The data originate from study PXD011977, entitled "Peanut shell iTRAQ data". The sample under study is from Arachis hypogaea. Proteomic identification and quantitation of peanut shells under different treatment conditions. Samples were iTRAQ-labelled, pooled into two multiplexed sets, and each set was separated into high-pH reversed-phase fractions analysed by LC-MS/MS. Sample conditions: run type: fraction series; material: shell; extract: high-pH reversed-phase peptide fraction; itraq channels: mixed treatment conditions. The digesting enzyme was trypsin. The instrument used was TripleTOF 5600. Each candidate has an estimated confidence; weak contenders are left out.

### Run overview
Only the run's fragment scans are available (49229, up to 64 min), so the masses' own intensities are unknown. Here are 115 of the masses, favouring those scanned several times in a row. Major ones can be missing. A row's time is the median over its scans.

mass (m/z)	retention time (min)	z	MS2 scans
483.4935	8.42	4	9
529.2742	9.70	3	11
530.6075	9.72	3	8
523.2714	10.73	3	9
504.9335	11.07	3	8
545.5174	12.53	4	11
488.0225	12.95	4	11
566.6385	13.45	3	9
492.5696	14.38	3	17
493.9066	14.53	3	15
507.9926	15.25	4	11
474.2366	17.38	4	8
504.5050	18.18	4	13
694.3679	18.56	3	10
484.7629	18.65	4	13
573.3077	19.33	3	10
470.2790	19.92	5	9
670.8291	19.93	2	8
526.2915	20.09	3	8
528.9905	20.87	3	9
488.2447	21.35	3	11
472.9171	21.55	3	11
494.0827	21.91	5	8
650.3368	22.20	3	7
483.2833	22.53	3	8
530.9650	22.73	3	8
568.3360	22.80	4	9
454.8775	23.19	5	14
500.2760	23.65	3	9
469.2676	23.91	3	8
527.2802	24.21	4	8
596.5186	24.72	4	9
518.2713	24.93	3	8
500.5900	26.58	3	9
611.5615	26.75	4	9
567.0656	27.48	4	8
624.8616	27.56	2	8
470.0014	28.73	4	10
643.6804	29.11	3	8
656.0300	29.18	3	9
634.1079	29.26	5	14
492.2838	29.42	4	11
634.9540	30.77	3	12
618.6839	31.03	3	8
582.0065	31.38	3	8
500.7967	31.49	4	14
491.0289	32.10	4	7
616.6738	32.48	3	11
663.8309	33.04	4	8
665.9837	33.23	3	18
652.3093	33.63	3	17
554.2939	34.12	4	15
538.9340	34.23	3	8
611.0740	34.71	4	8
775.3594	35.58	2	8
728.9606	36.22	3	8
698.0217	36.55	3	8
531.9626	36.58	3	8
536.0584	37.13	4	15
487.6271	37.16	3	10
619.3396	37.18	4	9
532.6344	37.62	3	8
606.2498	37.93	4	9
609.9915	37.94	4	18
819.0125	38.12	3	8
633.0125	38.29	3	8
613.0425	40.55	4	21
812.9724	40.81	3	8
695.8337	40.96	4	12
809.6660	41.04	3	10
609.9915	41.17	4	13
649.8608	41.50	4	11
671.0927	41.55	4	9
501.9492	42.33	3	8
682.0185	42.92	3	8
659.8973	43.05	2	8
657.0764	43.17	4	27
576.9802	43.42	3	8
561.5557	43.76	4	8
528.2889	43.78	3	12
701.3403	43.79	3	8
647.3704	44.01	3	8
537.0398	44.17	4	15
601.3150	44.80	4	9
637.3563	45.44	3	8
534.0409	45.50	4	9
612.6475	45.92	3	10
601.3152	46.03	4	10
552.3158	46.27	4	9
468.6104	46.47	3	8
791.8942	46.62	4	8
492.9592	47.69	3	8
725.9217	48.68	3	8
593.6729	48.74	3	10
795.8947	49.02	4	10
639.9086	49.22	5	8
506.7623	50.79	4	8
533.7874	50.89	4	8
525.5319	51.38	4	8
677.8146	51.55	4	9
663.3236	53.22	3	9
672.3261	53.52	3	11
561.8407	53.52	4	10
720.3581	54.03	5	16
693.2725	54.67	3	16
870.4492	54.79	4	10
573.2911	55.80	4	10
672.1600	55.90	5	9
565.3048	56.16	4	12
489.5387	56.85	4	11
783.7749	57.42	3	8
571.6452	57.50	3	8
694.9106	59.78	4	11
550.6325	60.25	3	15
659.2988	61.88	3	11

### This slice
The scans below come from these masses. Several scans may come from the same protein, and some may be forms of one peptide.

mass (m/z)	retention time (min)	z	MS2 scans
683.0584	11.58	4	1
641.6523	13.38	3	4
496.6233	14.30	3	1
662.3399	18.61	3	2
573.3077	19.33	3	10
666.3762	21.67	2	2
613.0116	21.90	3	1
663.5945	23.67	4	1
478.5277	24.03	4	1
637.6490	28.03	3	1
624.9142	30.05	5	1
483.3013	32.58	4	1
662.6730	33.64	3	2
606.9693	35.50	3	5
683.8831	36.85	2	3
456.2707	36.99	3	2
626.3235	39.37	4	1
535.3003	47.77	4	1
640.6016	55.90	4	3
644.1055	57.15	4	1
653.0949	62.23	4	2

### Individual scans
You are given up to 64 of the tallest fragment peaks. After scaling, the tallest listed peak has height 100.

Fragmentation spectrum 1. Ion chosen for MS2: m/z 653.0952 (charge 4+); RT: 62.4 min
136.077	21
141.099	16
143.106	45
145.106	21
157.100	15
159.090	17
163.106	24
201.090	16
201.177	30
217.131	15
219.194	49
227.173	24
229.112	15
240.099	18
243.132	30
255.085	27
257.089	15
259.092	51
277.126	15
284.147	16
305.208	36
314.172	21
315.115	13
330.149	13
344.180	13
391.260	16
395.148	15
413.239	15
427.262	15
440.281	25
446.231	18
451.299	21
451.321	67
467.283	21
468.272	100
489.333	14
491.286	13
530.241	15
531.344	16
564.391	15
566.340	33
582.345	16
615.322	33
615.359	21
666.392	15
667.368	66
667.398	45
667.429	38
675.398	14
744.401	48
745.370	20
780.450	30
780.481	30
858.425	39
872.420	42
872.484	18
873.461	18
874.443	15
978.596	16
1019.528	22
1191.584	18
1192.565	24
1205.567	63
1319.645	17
Marked peaks: 451.321 y1, 566.340 y2, 667.398 y3, 780.481 y4, 440.281 y5++, 978.596 y6, 468.272 b1, 615.359 b2, 744.401 b3, 872.420 b4, 1019.528 b5, 1205.567 b7, 314.172 internal LEA, 413.239 internal GEIL, 427.262 internal ILEA, 136.077 immonium Y
Peptide call: (+304.21)-YFEQFGEILEAVVITDK(+304.21)
Reliability: secure
Source protein: RRM domain-containing protein (Ahy_A03g015876, A0A445E1J1)

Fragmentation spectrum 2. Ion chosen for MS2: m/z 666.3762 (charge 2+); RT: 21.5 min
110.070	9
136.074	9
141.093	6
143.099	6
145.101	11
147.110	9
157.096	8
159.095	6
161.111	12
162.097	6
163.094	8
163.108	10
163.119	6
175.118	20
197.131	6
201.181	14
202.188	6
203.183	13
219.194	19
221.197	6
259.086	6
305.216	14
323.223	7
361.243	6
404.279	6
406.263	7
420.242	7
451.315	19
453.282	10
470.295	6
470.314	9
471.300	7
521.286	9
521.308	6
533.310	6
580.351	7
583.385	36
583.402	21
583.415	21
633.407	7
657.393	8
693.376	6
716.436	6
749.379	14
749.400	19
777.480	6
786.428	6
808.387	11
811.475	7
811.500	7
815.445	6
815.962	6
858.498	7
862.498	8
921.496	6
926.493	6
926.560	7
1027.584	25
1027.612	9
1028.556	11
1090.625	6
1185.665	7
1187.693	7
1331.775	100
Marked peaks: 175.118 y1, 470.314 y4, 583.385 y5, 811.500 y7, 926.560 y8, 406.263 b1, 521.286 b2, 749.400 b4, 862.498 b5, 453.282 y4-NH3, 657.393 precursor-H2O++, 1331.775 precursor, 305.216 cleaved tag
Peptide call: (+304.21)-TDIDIPVVR
Reliability: secure
Source protein: Nas2 N-terminal domain-containing protein (Ahy_B03g064874, A0A445A0G2)

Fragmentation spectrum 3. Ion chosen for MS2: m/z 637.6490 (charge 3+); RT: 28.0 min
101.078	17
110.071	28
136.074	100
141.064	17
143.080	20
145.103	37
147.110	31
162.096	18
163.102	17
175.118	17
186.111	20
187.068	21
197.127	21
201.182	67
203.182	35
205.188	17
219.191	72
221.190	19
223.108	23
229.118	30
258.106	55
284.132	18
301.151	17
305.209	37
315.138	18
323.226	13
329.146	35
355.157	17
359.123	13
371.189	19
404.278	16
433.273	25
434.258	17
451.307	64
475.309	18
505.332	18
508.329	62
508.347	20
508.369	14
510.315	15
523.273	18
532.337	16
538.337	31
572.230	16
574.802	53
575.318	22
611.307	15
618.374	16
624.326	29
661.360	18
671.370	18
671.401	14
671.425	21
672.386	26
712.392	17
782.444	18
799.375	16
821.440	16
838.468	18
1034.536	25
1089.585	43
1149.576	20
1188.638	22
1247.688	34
Marked peaks: 451.307 y1, 508.347 y2, 671.401 y3, 143.080 b2, 258.106 b3, 329.146 b4, 572.230 b7, 782.444 y4-NH3, 661.360 y10-H2O++, 301.151 a4, 371.189 internal LDAA, 136.074 immonium Y, 305.209 cleaved tag
Peptide call: AADAAGDLLDAAGQYGK(+304.21)
Reliability: probable
Source protein: Nodulin-related protein 1 (Ahy_B03g062506, A0A444ZUV7)

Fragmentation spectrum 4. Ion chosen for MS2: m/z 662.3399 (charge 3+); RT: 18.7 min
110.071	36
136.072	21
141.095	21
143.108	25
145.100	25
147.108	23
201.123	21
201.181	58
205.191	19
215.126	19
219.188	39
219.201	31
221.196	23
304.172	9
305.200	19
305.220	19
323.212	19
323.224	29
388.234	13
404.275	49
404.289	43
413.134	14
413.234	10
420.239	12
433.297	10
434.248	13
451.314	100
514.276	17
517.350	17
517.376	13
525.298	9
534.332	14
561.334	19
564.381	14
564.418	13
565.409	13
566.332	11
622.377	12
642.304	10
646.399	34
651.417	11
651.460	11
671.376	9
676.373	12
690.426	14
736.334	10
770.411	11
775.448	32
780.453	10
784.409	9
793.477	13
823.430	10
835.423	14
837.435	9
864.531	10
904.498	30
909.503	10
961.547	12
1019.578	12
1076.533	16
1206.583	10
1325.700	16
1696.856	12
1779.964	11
Marked peaks: 451.314 y1, 564.418 y2, 651.417 y3, 780.453 y4, 909.503 y5, 404.275 b1, 517.376 b2, 646.399 b3, 775.448 b4, 904.498 b5, 961.547 b6, 1076.533 b7, 433.297 y1-H2O
Peptide call: (+304.21)-VLEEEGDEESLK(+304.21)
Reliability: secure
Source protein: Polyribonucleotide nucleotidyltransferase 2, mitochondrial (Ahy_A05g023460, A0A445D3J6)

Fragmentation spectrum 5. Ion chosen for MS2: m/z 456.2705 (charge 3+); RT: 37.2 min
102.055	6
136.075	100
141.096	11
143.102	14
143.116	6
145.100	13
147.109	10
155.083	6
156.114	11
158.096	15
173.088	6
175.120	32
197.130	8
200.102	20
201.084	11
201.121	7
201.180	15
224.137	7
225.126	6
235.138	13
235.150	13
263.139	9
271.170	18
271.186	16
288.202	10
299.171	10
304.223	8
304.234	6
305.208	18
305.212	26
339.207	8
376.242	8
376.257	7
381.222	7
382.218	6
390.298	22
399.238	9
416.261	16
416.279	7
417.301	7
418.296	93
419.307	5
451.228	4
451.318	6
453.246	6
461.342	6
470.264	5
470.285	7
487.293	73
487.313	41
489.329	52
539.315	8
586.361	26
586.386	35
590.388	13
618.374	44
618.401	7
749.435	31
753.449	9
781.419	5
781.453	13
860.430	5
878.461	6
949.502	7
Marked peaks: 175.120 y1, 288.202 y2, 416.261 y3, 487.293 y4, 586.361 y5, 749.435 y6, 878.461 y7, 949.502 y8, 418.296 b1, 489.329 b2, 618.374 b3, 781.453 b4, 158.096 y1-NH3, 271.170 y2-NH3, 399.238 y3-NH3, 470.264 y4-NH3, 860.430 y7-H2O, 390.298 a1, 461.342 a2, 590.388 a3, 753.449 a4, 173.088 internal AE-CO, 200.102 internal AQ, 201.084 internal AE, 263.139 internal YV, 299.171 internal VAQ, 102.055 immonium E, 136.075 immonium Y, 305.212 cleaved tag, 419.307 b1 M+1
Peptide call: (+304.21)-IAEYVAQLR
Reliability: secure
Source protein: Ferritin (Ahy_B07g088053, A0A444YDN1)

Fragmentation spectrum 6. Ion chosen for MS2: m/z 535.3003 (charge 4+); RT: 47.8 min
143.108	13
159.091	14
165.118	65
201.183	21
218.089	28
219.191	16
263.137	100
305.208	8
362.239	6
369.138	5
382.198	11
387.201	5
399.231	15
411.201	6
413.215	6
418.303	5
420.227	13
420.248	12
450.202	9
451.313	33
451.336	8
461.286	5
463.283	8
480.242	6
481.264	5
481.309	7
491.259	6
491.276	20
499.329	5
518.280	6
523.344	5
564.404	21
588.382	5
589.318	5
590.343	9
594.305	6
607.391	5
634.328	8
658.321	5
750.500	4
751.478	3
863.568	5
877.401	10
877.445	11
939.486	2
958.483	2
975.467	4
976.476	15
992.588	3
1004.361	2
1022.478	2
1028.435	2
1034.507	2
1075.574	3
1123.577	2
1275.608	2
Marked peaks: 451.313 y1, 564.404 y2, 750.500 y3, 863.568 y4, 992.588 y5, 420.248 b1, 491.276 b2, 590.343 b3, 877.401 b6, 976.476 b7, 1075.574 b8, 1275.608 b10, 958.483 b7-H2O, 463.283 a2, 159.091 immonium W, 305.208 cleaved tag
Peptide call: (+304.21)-DAVGN(+0.98)DVVAELWLK(+304.21)
Reliability: probable
Close rivals: (+304.21)-DAVGNDVVAELWLK(+304.21) isolated at M+1 - outside chance
Deamidation and a 13C precursor both add about 1 Da.
Source protein: plastoquinol--plastocyanin reductase (Ahy_A03g015418, A0A445E0E4)

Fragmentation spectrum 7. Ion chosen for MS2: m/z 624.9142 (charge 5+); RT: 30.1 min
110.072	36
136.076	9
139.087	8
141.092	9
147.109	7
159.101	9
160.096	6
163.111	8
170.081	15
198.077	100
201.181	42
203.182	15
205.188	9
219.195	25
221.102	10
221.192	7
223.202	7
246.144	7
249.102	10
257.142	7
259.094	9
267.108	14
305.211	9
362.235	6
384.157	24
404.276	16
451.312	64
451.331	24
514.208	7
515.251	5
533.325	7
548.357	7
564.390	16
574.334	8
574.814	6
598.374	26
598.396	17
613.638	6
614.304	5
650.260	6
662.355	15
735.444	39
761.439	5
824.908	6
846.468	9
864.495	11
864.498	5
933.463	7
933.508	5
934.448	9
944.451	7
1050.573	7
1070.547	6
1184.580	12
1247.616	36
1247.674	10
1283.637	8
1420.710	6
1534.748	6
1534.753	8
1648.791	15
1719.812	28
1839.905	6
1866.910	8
Marked peaks: 451.312 y1, 564.390 y2, 404.276 b1, 533.325 b2, 662.355 b3, 761.439 b4, 933.463 b6, 1070.547 b7, 1184.580 b8, 1283.637 b9, 1420.710 b10, 1534.753 b11, 1648.791 b12, 824.908 b12++, 1719.812 b13, 1866.910 b14, 110.072 immonium H, 305.211 cleaved tag
Peptide call: (+304.21)-VEEVGDHNVHNNAFFAEETLLK(+304.21)
Reliability: secure
Source protein: Amine oxidase (Ahy_B03g068718, A0A445AAM6)

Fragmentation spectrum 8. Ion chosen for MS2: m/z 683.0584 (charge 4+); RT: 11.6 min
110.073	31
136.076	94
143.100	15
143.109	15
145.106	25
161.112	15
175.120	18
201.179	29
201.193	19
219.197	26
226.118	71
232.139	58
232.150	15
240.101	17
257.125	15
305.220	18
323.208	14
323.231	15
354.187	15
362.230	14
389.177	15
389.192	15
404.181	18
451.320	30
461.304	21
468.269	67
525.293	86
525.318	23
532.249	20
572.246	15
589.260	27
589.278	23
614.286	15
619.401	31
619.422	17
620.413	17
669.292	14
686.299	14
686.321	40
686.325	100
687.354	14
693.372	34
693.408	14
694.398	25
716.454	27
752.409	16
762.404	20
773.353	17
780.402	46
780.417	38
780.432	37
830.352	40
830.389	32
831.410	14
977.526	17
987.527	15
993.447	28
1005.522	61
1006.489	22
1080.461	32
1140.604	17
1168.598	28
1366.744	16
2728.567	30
Marked peaks: 175.120 y1, 232.139 y2, 404.181 y4, 532.249 y5, 589.260 y6, 686.321 y7, 773.353 y8, 830.389 y9, 993.447 y10, 1080.461 y11, 468.269 b1, 525.293 b2, 693.372 b4, 780.417 b5, 1005.522 b7, 1168.598 b8, 572.246 y6-NH3, 669.292 y7-NH3, 762.404 b5-H2O, 987.527 b7-H2O, 977.526 a7, 1140.604 a8, 226.118 internal PQ, 257.125 internal QQ, 389.177 internal PQY, 614.286 internal PQYPQ, 136.076 immonium Y
Peptide call: (+304.21)-YGPASPQYPQQQSYGSPGQGDGR
Reliability: secure
Source protein: MORF/ORRM1/DAG-like MORF domain-containing protein (Ahy_A04g021409, A0A445DK94)

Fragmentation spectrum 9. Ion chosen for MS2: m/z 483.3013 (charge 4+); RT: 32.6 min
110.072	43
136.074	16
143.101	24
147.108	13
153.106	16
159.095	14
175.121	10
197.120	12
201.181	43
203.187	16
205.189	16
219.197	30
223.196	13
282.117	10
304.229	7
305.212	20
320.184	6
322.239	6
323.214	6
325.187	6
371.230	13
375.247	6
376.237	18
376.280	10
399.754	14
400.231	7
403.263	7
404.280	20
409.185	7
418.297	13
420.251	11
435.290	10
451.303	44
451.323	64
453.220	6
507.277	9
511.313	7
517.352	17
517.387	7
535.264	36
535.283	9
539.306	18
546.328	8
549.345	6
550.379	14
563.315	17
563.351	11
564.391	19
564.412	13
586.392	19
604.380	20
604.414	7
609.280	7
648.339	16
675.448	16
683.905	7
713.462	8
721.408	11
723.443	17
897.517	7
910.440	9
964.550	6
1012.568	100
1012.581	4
Marked peaks: 451.323 y1, 564.412 y2, 403.263 y4++, 404.280 b1, 517.352 b2, 604.414 b3, 371.230 b4++, 399.754 b5++, 897.517 b6, 1012.568 b7, 563.315 b8++, 683.905 b10++, 675.448 y3-NH3, 451.303 y5-NH3++, 586.392 b3-H2O, 723.443 b4-H2O, 376.280 a1, 282.117 internal SHG, 409.185 internal HGVD, 110.072 immonium H, 305.212 cleaved tag
Peptide call: (+304.21)-VISHGVDLLQLK(+304.21)
Reliability: secure
Source protein: Auxin transport protein BIG (Ahy_A04g017452, A0A445DB32)

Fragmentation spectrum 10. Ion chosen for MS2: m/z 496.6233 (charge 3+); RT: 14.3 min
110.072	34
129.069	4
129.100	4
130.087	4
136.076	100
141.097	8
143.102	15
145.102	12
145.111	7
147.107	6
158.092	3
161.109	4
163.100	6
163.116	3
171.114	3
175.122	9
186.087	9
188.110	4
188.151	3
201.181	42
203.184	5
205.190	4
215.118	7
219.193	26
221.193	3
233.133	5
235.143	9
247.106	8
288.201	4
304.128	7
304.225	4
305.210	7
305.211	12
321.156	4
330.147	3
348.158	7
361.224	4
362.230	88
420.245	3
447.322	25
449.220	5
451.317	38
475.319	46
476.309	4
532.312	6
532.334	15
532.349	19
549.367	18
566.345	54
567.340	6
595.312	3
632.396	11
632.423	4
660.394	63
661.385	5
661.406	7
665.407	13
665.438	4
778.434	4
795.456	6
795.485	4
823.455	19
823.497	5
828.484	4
Marked peaks: 451.317 y1, 566.345 y2, 665.407 y3, 828.484 y4, 362.230 b1, 475.319 b2, 532.334 b3, 660.394 b4, 823.455 b5, 447.322 a2, 632.396 a4, 795.456 a5, 158.092 internal GQ-CO, 171.114 internal IG, 186.087 internal GQ, 136.076 immonium Y, 305.211 cleaved tag, 567.340 y2 M+1, 661.406 b4 M+1
Peptide call: (+304.21)-GIGQYVDK(+304.21)
Reliability: secure
Source protein: Nodulin-related protein 1 (Ahy_B03g062506, A0A444ZUV7)

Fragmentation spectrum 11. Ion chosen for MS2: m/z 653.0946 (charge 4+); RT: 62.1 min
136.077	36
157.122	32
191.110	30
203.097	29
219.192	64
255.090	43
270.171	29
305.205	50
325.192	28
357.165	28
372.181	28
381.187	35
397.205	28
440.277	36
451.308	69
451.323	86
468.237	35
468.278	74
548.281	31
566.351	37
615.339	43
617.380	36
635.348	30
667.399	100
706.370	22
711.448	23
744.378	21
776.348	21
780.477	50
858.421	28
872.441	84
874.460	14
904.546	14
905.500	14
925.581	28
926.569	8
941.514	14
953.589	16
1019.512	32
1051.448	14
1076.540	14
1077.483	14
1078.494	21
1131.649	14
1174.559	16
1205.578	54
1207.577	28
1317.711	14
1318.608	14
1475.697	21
Same precursor as scan 1 and at about the same time. Shared peaks include scan 1's b4, b5, b7, y1, y2, y3, y4 and y5++.
Marked peaks: 451.323 y1, 566.351 y2, 667.399 y3, 780.477 y4, 440.277 y5++, 468.278 b1, 615.339 b2, 744.378 b3, 872.441 b4, 1019.512 b5, 1076.540 b6, 1205.578 b7, 325.192 y3-H2O++, 136.077 immonium Y
Peptide call: (+304.21)-YFEQFGEILEAVVITDK(+304.21)
Reliability: secure
Source protein: RRM domain-containing protein (Ahy_A03g015876, A0A445E1J1)

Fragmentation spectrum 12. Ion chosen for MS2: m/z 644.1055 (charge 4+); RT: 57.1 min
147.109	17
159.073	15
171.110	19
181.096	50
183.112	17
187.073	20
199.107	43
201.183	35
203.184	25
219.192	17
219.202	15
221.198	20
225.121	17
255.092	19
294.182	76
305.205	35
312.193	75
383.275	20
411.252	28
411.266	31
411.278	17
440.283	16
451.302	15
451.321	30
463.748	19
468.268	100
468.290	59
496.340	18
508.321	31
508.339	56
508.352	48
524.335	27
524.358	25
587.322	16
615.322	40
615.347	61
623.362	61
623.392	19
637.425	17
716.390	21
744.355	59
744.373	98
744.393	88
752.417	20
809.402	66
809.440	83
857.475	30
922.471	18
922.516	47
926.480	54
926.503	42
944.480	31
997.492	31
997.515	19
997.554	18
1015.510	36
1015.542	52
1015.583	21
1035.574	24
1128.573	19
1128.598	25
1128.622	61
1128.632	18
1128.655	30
Marked peaks: 451.321 y1, 508.339 y2, 623.362 y3, 312.193 y3++, 752.417 y4, 809.440 y5, 922.516 y6, 1035.574 y7, 468.268 b1, 615.347 b2, 744.393 b3, 857.475 b4, 944.480 b5, 1015.542 b6, 1128.622 b7, 926.503 b5-H2O, 997.515 b6-H2O, 440.283 a1, 716.390 a3, 159.073 internal SA, 171.110 internal IG, 181.096 internal PT-H2O, 187.073 internal GE, 199.107 internal PT, 411.266 internal PTLV, 637.425 internal PTLVII
Peptide call: (+304.21)-YFELSALPTLVIIGEDGK(+304.21)
Reliability: secure
Source protein: a variant or close relative of protein-disulfide reductase (Ahy_A03g011098, A0A445DPK4)

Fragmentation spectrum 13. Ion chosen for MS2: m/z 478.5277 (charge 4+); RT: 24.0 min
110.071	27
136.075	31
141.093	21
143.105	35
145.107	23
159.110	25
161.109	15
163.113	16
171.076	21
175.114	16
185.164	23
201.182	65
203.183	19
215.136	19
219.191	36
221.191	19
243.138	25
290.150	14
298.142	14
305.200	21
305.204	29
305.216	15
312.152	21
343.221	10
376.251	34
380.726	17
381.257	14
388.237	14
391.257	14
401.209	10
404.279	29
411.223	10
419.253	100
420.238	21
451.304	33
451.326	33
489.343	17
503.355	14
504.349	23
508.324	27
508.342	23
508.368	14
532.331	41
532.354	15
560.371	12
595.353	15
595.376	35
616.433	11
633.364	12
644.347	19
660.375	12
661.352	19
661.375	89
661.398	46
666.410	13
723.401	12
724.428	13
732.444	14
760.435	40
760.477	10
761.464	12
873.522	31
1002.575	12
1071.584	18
Marked peaks: 451.326 y1, 508.342 y2, 595.376 y3, 666.410 y4, 419.253 b1, 532.331 b2, 661.375 b3, 760.435 b4, 873.522 b5, 1002.575 b6, 644.347 b3-NH3, 1071.584 b7-H2O, 391.257 a1, 504.349 a2, 633.364 a3, 732.444 a4, 305.216 cleaved tag
Peptide call: (+304.21)-NLEVIESVGASGK(+304.21)
Reliability: secure
Source protein: Survival protein SurE-like phosphatase/nucleotidase domain-containing protein (Ahy_B08g094366, A0A444Y8Y9)

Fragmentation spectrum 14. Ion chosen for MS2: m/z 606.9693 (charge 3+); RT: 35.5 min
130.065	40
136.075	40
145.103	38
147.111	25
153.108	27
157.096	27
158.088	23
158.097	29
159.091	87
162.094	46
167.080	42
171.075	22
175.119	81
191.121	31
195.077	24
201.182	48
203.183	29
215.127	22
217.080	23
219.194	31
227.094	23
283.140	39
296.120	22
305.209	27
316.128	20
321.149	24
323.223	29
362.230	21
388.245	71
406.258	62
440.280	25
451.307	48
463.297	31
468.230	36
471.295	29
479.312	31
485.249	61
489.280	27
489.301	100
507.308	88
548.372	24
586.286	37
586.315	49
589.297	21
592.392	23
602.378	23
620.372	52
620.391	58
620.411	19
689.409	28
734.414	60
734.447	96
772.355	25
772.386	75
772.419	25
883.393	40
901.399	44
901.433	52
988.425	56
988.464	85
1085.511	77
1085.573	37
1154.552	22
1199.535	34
Marked peaks: 175.119 y1, 485.249 y3, 586.286 y4, 772.386 y5, 901.433 y6, 988.464 y7, 1085.511 y8, 1199.535 y9, 406.258 b1, 507.308 b2, 620.391 b3, 734.447 b4, 158.097 y1-NH3, 321.149 y2-NH3, 468.230 y3-NH3, 883.393 y6-H2O, 489.301 b2-H2O, 602.378 b3-H2O, 479.312 a2, 592.392 a3, 217.080 internal SE, 316.128 internal EW, 136.075 immonium Y, 159.091 immonium W, 305.209 cleaved tag
Peptide call: (+304.21)-TTLNPSEWTFYR
Reliability: secure
Source protein: SGNH hydrolase-type esterase domain-containing protein (Ahy_B10g102664, A0A444X297)

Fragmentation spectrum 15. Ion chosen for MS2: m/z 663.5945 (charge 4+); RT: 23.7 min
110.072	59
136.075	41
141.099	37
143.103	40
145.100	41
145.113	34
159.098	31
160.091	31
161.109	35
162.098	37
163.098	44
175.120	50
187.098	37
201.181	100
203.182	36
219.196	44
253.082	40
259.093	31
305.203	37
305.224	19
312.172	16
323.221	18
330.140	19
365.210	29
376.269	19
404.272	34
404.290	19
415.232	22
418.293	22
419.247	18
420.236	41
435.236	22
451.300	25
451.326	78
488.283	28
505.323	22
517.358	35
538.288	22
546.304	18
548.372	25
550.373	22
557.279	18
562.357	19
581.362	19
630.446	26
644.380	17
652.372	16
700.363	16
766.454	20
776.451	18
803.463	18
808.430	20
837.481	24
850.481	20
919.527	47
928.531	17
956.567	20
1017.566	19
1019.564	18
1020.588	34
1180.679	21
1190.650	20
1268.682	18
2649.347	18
Marked peaks: none
Peptide call: no reliable match

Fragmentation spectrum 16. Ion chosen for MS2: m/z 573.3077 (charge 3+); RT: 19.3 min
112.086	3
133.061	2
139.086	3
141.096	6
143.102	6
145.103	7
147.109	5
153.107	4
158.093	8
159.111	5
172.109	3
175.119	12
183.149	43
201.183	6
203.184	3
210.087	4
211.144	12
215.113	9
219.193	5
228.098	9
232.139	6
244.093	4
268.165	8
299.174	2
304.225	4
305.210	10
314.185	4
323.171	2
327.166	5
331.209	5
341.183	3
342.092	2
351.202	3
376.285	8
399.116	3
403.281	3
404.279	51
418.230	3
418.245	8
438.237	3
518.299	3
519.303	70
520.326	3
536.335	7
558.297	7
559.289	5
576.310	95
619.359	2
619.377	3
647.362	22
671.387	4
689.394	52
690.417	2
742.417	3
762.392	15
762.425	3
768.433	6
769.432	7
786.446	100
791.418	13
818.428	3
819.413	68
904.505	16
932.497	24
Marked peaks: 175.119 y1, 232.139 y2, 331.209 y3, 418.245 y4, 576.310 y6, 689.394 y7, 786.446 y8, 404.279 b1, 519.303 b2, 647.362 b3, 762.392 b4, 819.413 b5, 932.497 b6, 158.093 y1-NH3, 215.113 y2-NH3, 314.185 y3-NH3, 558.297 y6-H2O, 559.289 y6-NH3, 671.387 y7-H2O, 768.433 y8-H2O, 769.432 y8-NH3, 376.285 a1, 619.377 a3, 791.418 a5, 904.505 a6, 183.149 internal LP-CO, 211.144 internal LP, 244.093 internal DQ, 268.165 internal GLP, 112.086 immonium R-NH3, 305.210 cleaved tag
Peptide call: (+304.21)-VDQN(+0.98)GLPLGTSVGR
Reliability: secure
Source protein: Legume lectin domain-containing protein (Ahy_A07g036504, A0A445CGB9)

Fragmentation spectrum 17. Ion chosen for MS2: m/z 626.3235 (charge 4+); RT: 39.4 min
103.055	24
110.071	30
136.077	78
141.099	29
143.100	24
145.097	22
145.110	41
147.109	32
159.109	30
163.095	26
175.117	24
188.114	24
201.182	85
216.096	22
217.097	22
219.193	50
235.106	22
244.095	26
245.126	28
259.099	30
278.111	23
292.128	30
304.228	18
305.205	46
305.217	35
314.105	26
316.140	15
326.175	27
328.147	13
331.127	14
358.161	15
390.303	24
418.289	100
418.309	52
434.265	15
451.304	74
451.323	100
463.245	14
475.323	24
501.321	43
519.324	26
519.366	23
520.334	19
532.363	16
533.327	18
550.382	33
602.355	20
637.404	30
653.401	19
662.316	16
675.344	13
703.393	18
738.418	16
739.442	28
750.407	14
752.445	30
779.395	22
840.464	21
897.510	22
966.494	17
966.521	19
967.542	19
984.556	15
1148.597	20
Marked peaks: 451.323 y1, 550.382 y2, 637.404 y3, 752.445 y4, 967.542 y6, 703.393 y10++, 418.289 b1, 519.324 b2, 739.442 b4, 840.464 b5, 897.510 b6, 984.556 b7, 501.321 b2-H2O, 966.521 b7-H2O, 390.303 a1, 216.096 internal GTG, 292.128 internal SGF, 331.127 internal SQD, 136.077 immonium Y, 305.217 cleaved tag
Peptide call: (+304.21)-ITYGTGSISGFFSQDSVK(+304.21)
Reliability: secure
Source protein: Aspartic proteinase (Ahy_B06g080879, A0A444YJE1)

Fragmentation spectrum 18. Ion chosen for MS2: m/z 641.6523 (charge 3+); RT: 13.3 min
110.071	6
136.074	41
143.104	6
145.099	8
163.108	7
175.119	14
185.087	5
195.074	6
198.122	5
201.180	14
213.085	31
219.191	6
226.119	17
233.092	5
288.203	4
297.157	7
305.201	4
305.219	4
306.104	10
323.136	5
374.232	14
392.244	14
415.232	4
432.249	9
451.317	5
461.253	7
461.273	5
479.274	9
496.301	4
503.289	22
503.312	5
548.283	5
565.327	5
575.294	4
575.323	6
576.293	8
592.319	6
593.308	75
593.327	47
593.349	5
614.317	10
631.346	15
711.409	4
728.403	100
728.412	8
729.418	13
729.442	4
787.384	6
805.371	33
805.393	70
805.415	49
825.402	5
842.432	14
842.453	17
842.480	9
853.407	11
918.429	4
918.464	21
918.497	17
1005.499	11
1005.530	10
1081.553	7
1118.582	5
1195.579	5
Marked peaks: 175.119 y1, 288.203 y2, 432.249 y4, 503.289 y5, 631.346 y6, 728.403 y7, 842.453 y8, 1005.499 y9, 1118.582 y10, 392.244 b1, 479.274 b2, 593.327 b3, 805.393 b5, 918.497 b6, 1081.553 b7, 1195.579 b8, 415.232 y4-NH3, 614.317 y6-NH3, 825.402 y8-NH3, 461.273 b2-H2O, 575.323 b3-H2O, 576.293 b3-NH3, 787.384 b5-H2O, 565.327 a3, 185.087 internal PD-CO, 198.122 internal PQ-CO, 213.085 internal PD, 226.119 internal PQ, 297.157 internal PQA, 136.074 immonium Y, 729.418 y7 M+1
Peptide call: (+304.21)-SSNPDIYNPQAGSLR
Reliability: secure
Source protein: Iso-Ara h3 (Q0GM57)

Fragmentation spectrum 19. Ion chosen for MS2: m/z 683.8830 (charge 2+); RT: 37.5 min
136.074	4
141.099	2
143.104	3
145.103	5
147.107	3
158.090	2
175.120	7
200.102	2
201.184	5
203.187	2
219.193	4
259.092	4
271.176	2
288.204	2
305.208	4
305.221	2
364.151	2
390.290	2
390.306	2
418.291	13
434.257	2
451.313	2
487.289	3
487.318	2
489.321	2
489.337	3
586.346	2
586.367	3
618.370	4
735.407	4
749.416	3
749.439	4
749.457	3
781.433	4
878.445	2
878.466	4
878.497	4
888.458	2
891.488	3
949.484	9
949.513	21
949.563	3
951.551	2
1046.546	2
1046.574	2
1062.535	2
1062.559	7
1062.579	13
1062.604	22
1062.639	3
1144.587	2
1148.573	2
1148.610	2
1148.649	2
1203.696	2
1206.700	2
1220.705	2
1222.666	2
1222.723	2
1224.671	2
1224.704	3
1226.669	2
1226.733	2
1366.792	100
The same neutral mass as scan 5, in a different charge state and at about the same time. The peaks in common include scan 5's b3, y1, y2, y4, y5, y6, y7 and y8.
Marked peaks: 175.120 y1, 288.204 y2, 487.289 y4, 586.367 y5, 749.439 y6, 878.466 y7, 949.513 y8, 418.291 b1, 489.337 b2, 618.370 b3, 781.433 b4, 951.551 b6, 158.090 y1-NH3, 271.176 y2-NH3, 1062.579 b7-NH3, 390.306 a1, 1366.792 precursor, 364.151 internal AEY, 136.074 immonium Y, 305.208 cleaved tag
Peptide call: (+304.21)-IAEYVAQLR
Reliability: secure
Source protein: Ferritin (Ahy_B07g088053, A0A444YDN1)

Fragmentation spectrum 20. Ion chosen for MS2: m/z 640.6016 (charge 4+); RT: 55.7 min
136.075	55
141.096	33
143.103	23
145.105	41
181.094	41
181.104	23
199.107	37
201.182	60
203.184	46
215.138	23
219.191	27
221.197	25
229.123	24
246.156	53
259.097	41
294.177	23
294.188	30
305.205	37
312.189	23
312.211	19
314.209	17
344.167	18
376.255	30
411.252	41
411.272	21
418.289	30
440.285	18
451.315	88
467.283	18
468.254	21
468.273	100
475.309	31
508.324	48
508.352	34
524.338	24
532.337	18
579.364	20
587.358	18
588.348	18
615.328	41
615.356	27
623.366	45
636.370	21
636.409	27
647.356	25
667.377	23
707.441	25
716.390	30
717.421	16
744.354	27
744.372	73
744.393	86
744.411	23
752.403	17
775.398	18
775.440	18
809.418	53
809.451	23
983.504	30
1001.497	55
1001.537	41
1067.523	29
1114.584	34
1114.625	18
Marked peaks: 451.315 y1, 508.352 y2, 623.366 y3, 312.189 y3++, 752.403 y4, 809.418 y5, 468.273 b1, 615.356 b2, 744.393 b3, 1001.537 b6, 1114.625 b7, 246.156 y2-NH3++, 983.504 b6-H2O, 440.285 a1, 587.358 a2, 716.390 a3, 636.370 precursor-NH3++++, 314.209 internal TLV, 136.075 immonium Y
Peptide call: (+304.21)-YFELSGLPTLVIIGEDGK(+304.21)
Reliability: secure
Source protein: protein-disulfide reductase (Ahy_A03g011098, A0A445DPK4)

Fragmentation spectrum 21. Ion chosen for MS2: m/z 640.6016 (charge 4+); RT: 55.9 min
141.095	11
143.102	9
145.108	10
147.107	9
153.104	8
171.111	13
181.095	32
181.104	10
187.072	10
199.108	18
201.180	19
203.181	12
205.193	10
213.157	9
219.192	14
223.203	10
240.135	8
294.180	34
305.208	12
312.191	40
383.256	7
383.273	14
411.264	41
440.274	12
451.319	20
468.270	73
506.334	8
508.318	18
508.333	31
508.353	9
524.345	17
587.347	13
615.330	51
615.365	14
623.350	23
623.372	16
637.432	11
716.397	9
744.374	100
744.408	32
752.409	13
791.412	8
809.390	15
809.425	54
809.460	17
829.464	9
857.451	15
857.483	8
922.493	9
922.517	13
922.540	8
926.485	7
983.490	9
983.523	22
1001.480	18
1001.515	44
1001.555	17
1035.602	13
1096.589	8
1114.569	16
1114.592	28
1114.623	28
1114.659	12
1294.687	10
Same precursor as scan 20 and at about the same time. Shared peaks include scan 20's b1, b6, b7, y1, y3, y3++, y4 and y5.
Marked peaks: 451.319 y1, 508.333 y2, 623.372 y3, 312.191 y3++, 752.409 y4, 809.425 y5, 922.517 y6, 1035.602 y7, 468.270 b1, 615.330 b2, 744.374 b3, 857.483 b4, 1001.515 b6, 1114.623 b7, 791.412 y5-H2O, 615.365 y9-H2O++, 926.485 b5-H2O, 983.523 b6-H2O, 1096.589 b7-H2O, 1294.687 b9-H2O, 440.274 a1, 587.347 a2, 716.397 a3, 171.111 internal GL, 181.095 internal PT-H2O, 187.072 internal GE, 199.108 internal PT, 213.157 internal LV, 411.264 internal PTLV, 524.345 internal PTLVI, 637.432 internal PTLVII, 305.208 cleaved tag
Peptide call: (+304.21)-YFELSGLPTLVIIGEDGK(+304.21)
Reliability: secure
Source protein: protein-disulfide reductase (Ahy_A03g011098, A0A445DPK4)

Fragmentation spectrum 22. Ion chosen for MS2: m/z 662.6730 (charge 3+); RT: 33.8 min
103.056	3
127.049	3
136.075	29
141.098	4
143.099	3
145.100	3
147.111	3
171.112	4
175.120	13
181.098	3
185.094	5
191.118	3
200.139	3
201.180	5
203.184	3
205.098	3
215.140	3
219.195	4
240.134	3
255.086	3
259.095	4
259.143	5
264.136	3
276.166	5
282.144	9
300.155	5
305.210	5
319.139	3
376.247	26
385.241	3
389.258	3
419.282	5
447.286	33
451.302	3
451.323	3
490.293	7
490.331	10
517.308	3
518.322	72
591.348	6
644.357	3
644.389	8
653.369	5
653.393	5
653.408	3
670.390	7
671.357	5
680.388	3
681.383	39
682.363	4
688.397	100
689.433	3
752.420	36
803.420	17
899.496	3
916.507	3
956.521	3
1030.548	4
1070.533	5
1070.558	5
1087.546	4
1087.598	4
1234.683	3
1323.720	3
Marked peaks: 175.120 y1, 276.166 y2, 389.258 y3, 490.293 y4, 591.348 y5, 688.397 y6, 803.420 y7, 916.507 y8, 1030.548 y9, 1087.598 y10, 376.247 b1, 447.286 b2, 518.322 b3, 681.383 b4, 752.420 b5, 899.496 b6, 956.521 b7, 1070.558 b8, 259.143 y2-NH3, 670.390 y6-H2O, 671.357 y6-NH3, 644.357 y12-H2O++, 419.282 a2, 490.331 a3, 653.393 a4, 205.098 internal FG, 215.140 internal TI, 282.144 internal PTT-H2O, 300.155 internal PTT, 319.139 internal FGN, 136.075 immonium Y, 305.210 cleaved tag
Peptide call: (+304.21)-AAAYAFGNIDPTTITR
Reliability: secure
Source protein: Protein MEMO1 (Ahy_A08g040935, A0A444XX95)

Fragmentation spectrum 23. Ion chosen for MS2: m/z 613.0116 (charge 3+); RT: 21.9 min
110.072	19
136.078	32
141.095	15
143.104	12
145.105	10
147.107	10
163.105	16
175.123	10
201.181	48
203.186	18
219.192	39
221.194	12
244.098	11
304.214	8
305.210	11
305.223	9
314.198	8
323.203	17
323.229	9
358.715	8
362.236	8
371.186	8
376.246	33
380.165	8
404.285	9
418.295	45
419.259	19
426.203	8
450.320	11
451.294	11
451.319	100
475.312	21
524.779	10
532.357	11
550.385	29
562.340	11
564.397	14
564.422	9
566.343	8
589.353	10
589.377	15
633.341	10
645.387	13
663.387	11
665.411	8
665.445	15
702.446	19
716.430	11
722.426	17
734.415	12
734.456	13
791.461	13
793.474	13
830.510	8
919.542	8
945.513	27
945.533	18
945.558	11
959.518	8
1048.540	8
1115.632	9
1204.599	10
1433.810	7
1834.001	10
Marked peaks: 451.319 y1, 550.385 y2, 665.411 y3, 722.426 y4, 793.474 y5, 419.259 b1, 532.357 b2, 589.353 b3, 702.446 b4, 830.510 b5, 945.533 b6, 1115.632 b8, 244.098 internal AGD, 305.210 cleaved tag
Peptide call: (+304.21)-NLGLQDVAGDVK(+304.21)
Reliability: secure
Source protein: Uncharacterized protein (Ahy_A04g020783, A0A445DIH9)

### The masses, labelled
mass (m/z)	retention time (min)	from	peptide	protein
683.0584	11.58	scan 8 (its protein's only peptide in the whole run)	(+304.21)-YGPASPQYPQQQSYGSPGQGDGR	MORF/ORRM1/DAG-like MORF domain-containing protein (A0A445DK94) (rests on one peptide)
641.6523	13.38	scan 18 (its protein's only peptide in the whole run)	(+304.21)-SSNPDIYNPQAGSLR	Iso-Ara h3 (Q0GM57) (rests on one peptide)
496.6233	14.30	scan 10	(+304.21)-GIGQYVDK(+304.21)	Nodulin-related protein 1 (A0A444ZUV7)
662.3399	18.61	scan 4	(+304.21)-VLEEEGDEESLK(+304.21)	Polyribonucleotide nucleotidyltransferase 2, mitochondrial (A0A445D3J6)
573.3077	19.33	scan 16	(+304.21)-VDQN(+0.98)GLPLGTSVGR	Legume lectin domain-containing protein (A0A445CGB9)
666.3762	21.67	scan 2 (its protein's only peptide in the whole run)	(+304.21)-TDIDIPVVR	Nas2 N-terminal domain-containing protein (A0A445A0G2) (rests on one peptide)
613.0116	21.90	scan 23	(+304.21)-NLGLQDVAGDVK(+304.21)	Uncharacterized protein (A0A445DIH9)
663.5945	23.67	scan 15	no label	-
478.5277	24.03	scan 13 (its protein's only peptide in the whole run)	(+304.21)-NLEVIESVGASGK(+304.21)	Survival protein SurE-like phosphatase/nucleotidase domain-containing protein (A0A444Y8Y9) (rests on one peptide)
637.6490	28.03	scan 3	AADAAGDLLDAAGQYGK(+304.21)	Nodulin-related protein 1 (A0A444ZUV7)
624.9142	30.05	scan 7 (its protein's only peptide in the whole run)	(+304.21)-VEEVGDHNVHNNAFFAEETLLK(+304.21)	Amine oxidase (A0A445AAM6) (rests on one peptide)
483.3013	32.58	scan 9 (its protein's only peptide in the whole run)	(+304.21)-VISHGVDLLQLK(+304.21)	Auxin transport protein BIG (A0A445DB32) (rests on one peptide)
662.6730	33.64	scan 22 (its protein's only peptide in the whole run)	(+304.21)-AAAYAFGNIDPTTITR	Protein MEMO1 (A0A444XX95) (rests on one peptide)
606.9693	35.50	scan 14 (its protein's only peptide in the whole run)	(+304.21)-TTLNPSEWTFYR	SGNH hydrolase-type esterase domain-containing protein (A0A444X297) (rests on one peptide)
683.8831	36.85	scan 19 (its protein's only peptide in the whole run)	(+304.21)-IAEYVAQLR	Ferritin (A0A444YDN1) (rests on one peptide)
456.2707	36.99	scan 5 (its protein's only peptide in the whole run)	(+304.21)-IAEYVAQLR	Ferritin (A0A444YDN1) (rests on one peptide)
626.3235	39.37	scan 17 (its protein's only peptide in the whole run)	(+304.21)-ITYGTGSISGFFSQDSVK(+304.21)	Aspartic proteinase (A0A444YJE1) (rests on one peptide)
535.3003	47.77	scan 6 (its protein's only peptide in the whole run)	(+304.21)-DAVGN(+0.98)DVVAELWLK(+304.21)	plastoquinol--plastocyanin reductase (A0A445E0E4) (rests on one peptide)
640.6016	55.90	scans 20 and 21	(+304.21)-YFELSGLPTLVIIGEDGK(+304.21)	protein-disulfide reductase (A0A445DPK4)
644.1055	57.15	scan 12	(+304.21)-YFELSALPTLVIIGEDGK(+304.21)	a variant or close relative of protein-disulfide reductase (A0A445DPK4)
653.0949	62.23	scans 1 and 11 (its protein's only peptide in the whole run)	(+304.21)-YFEQFGEILEAVVITDK(+304.21)	RRM domain-containing protein (A0A445E1J1) (rests on one peptide)

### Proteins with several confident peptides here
- Scans 3 and 10: 2 peptides of Nodulin-related protein 1 (Ahy_B03g062506, A0A444ZUV7). These scans cover residues 45-61 and 67-74 of its 125 residues.
- Scans 12, 20 and 21: 2 peptides of protein-disulfide reductase (Ahy_A03g011098, A0A445DPK4) or of its close relatives.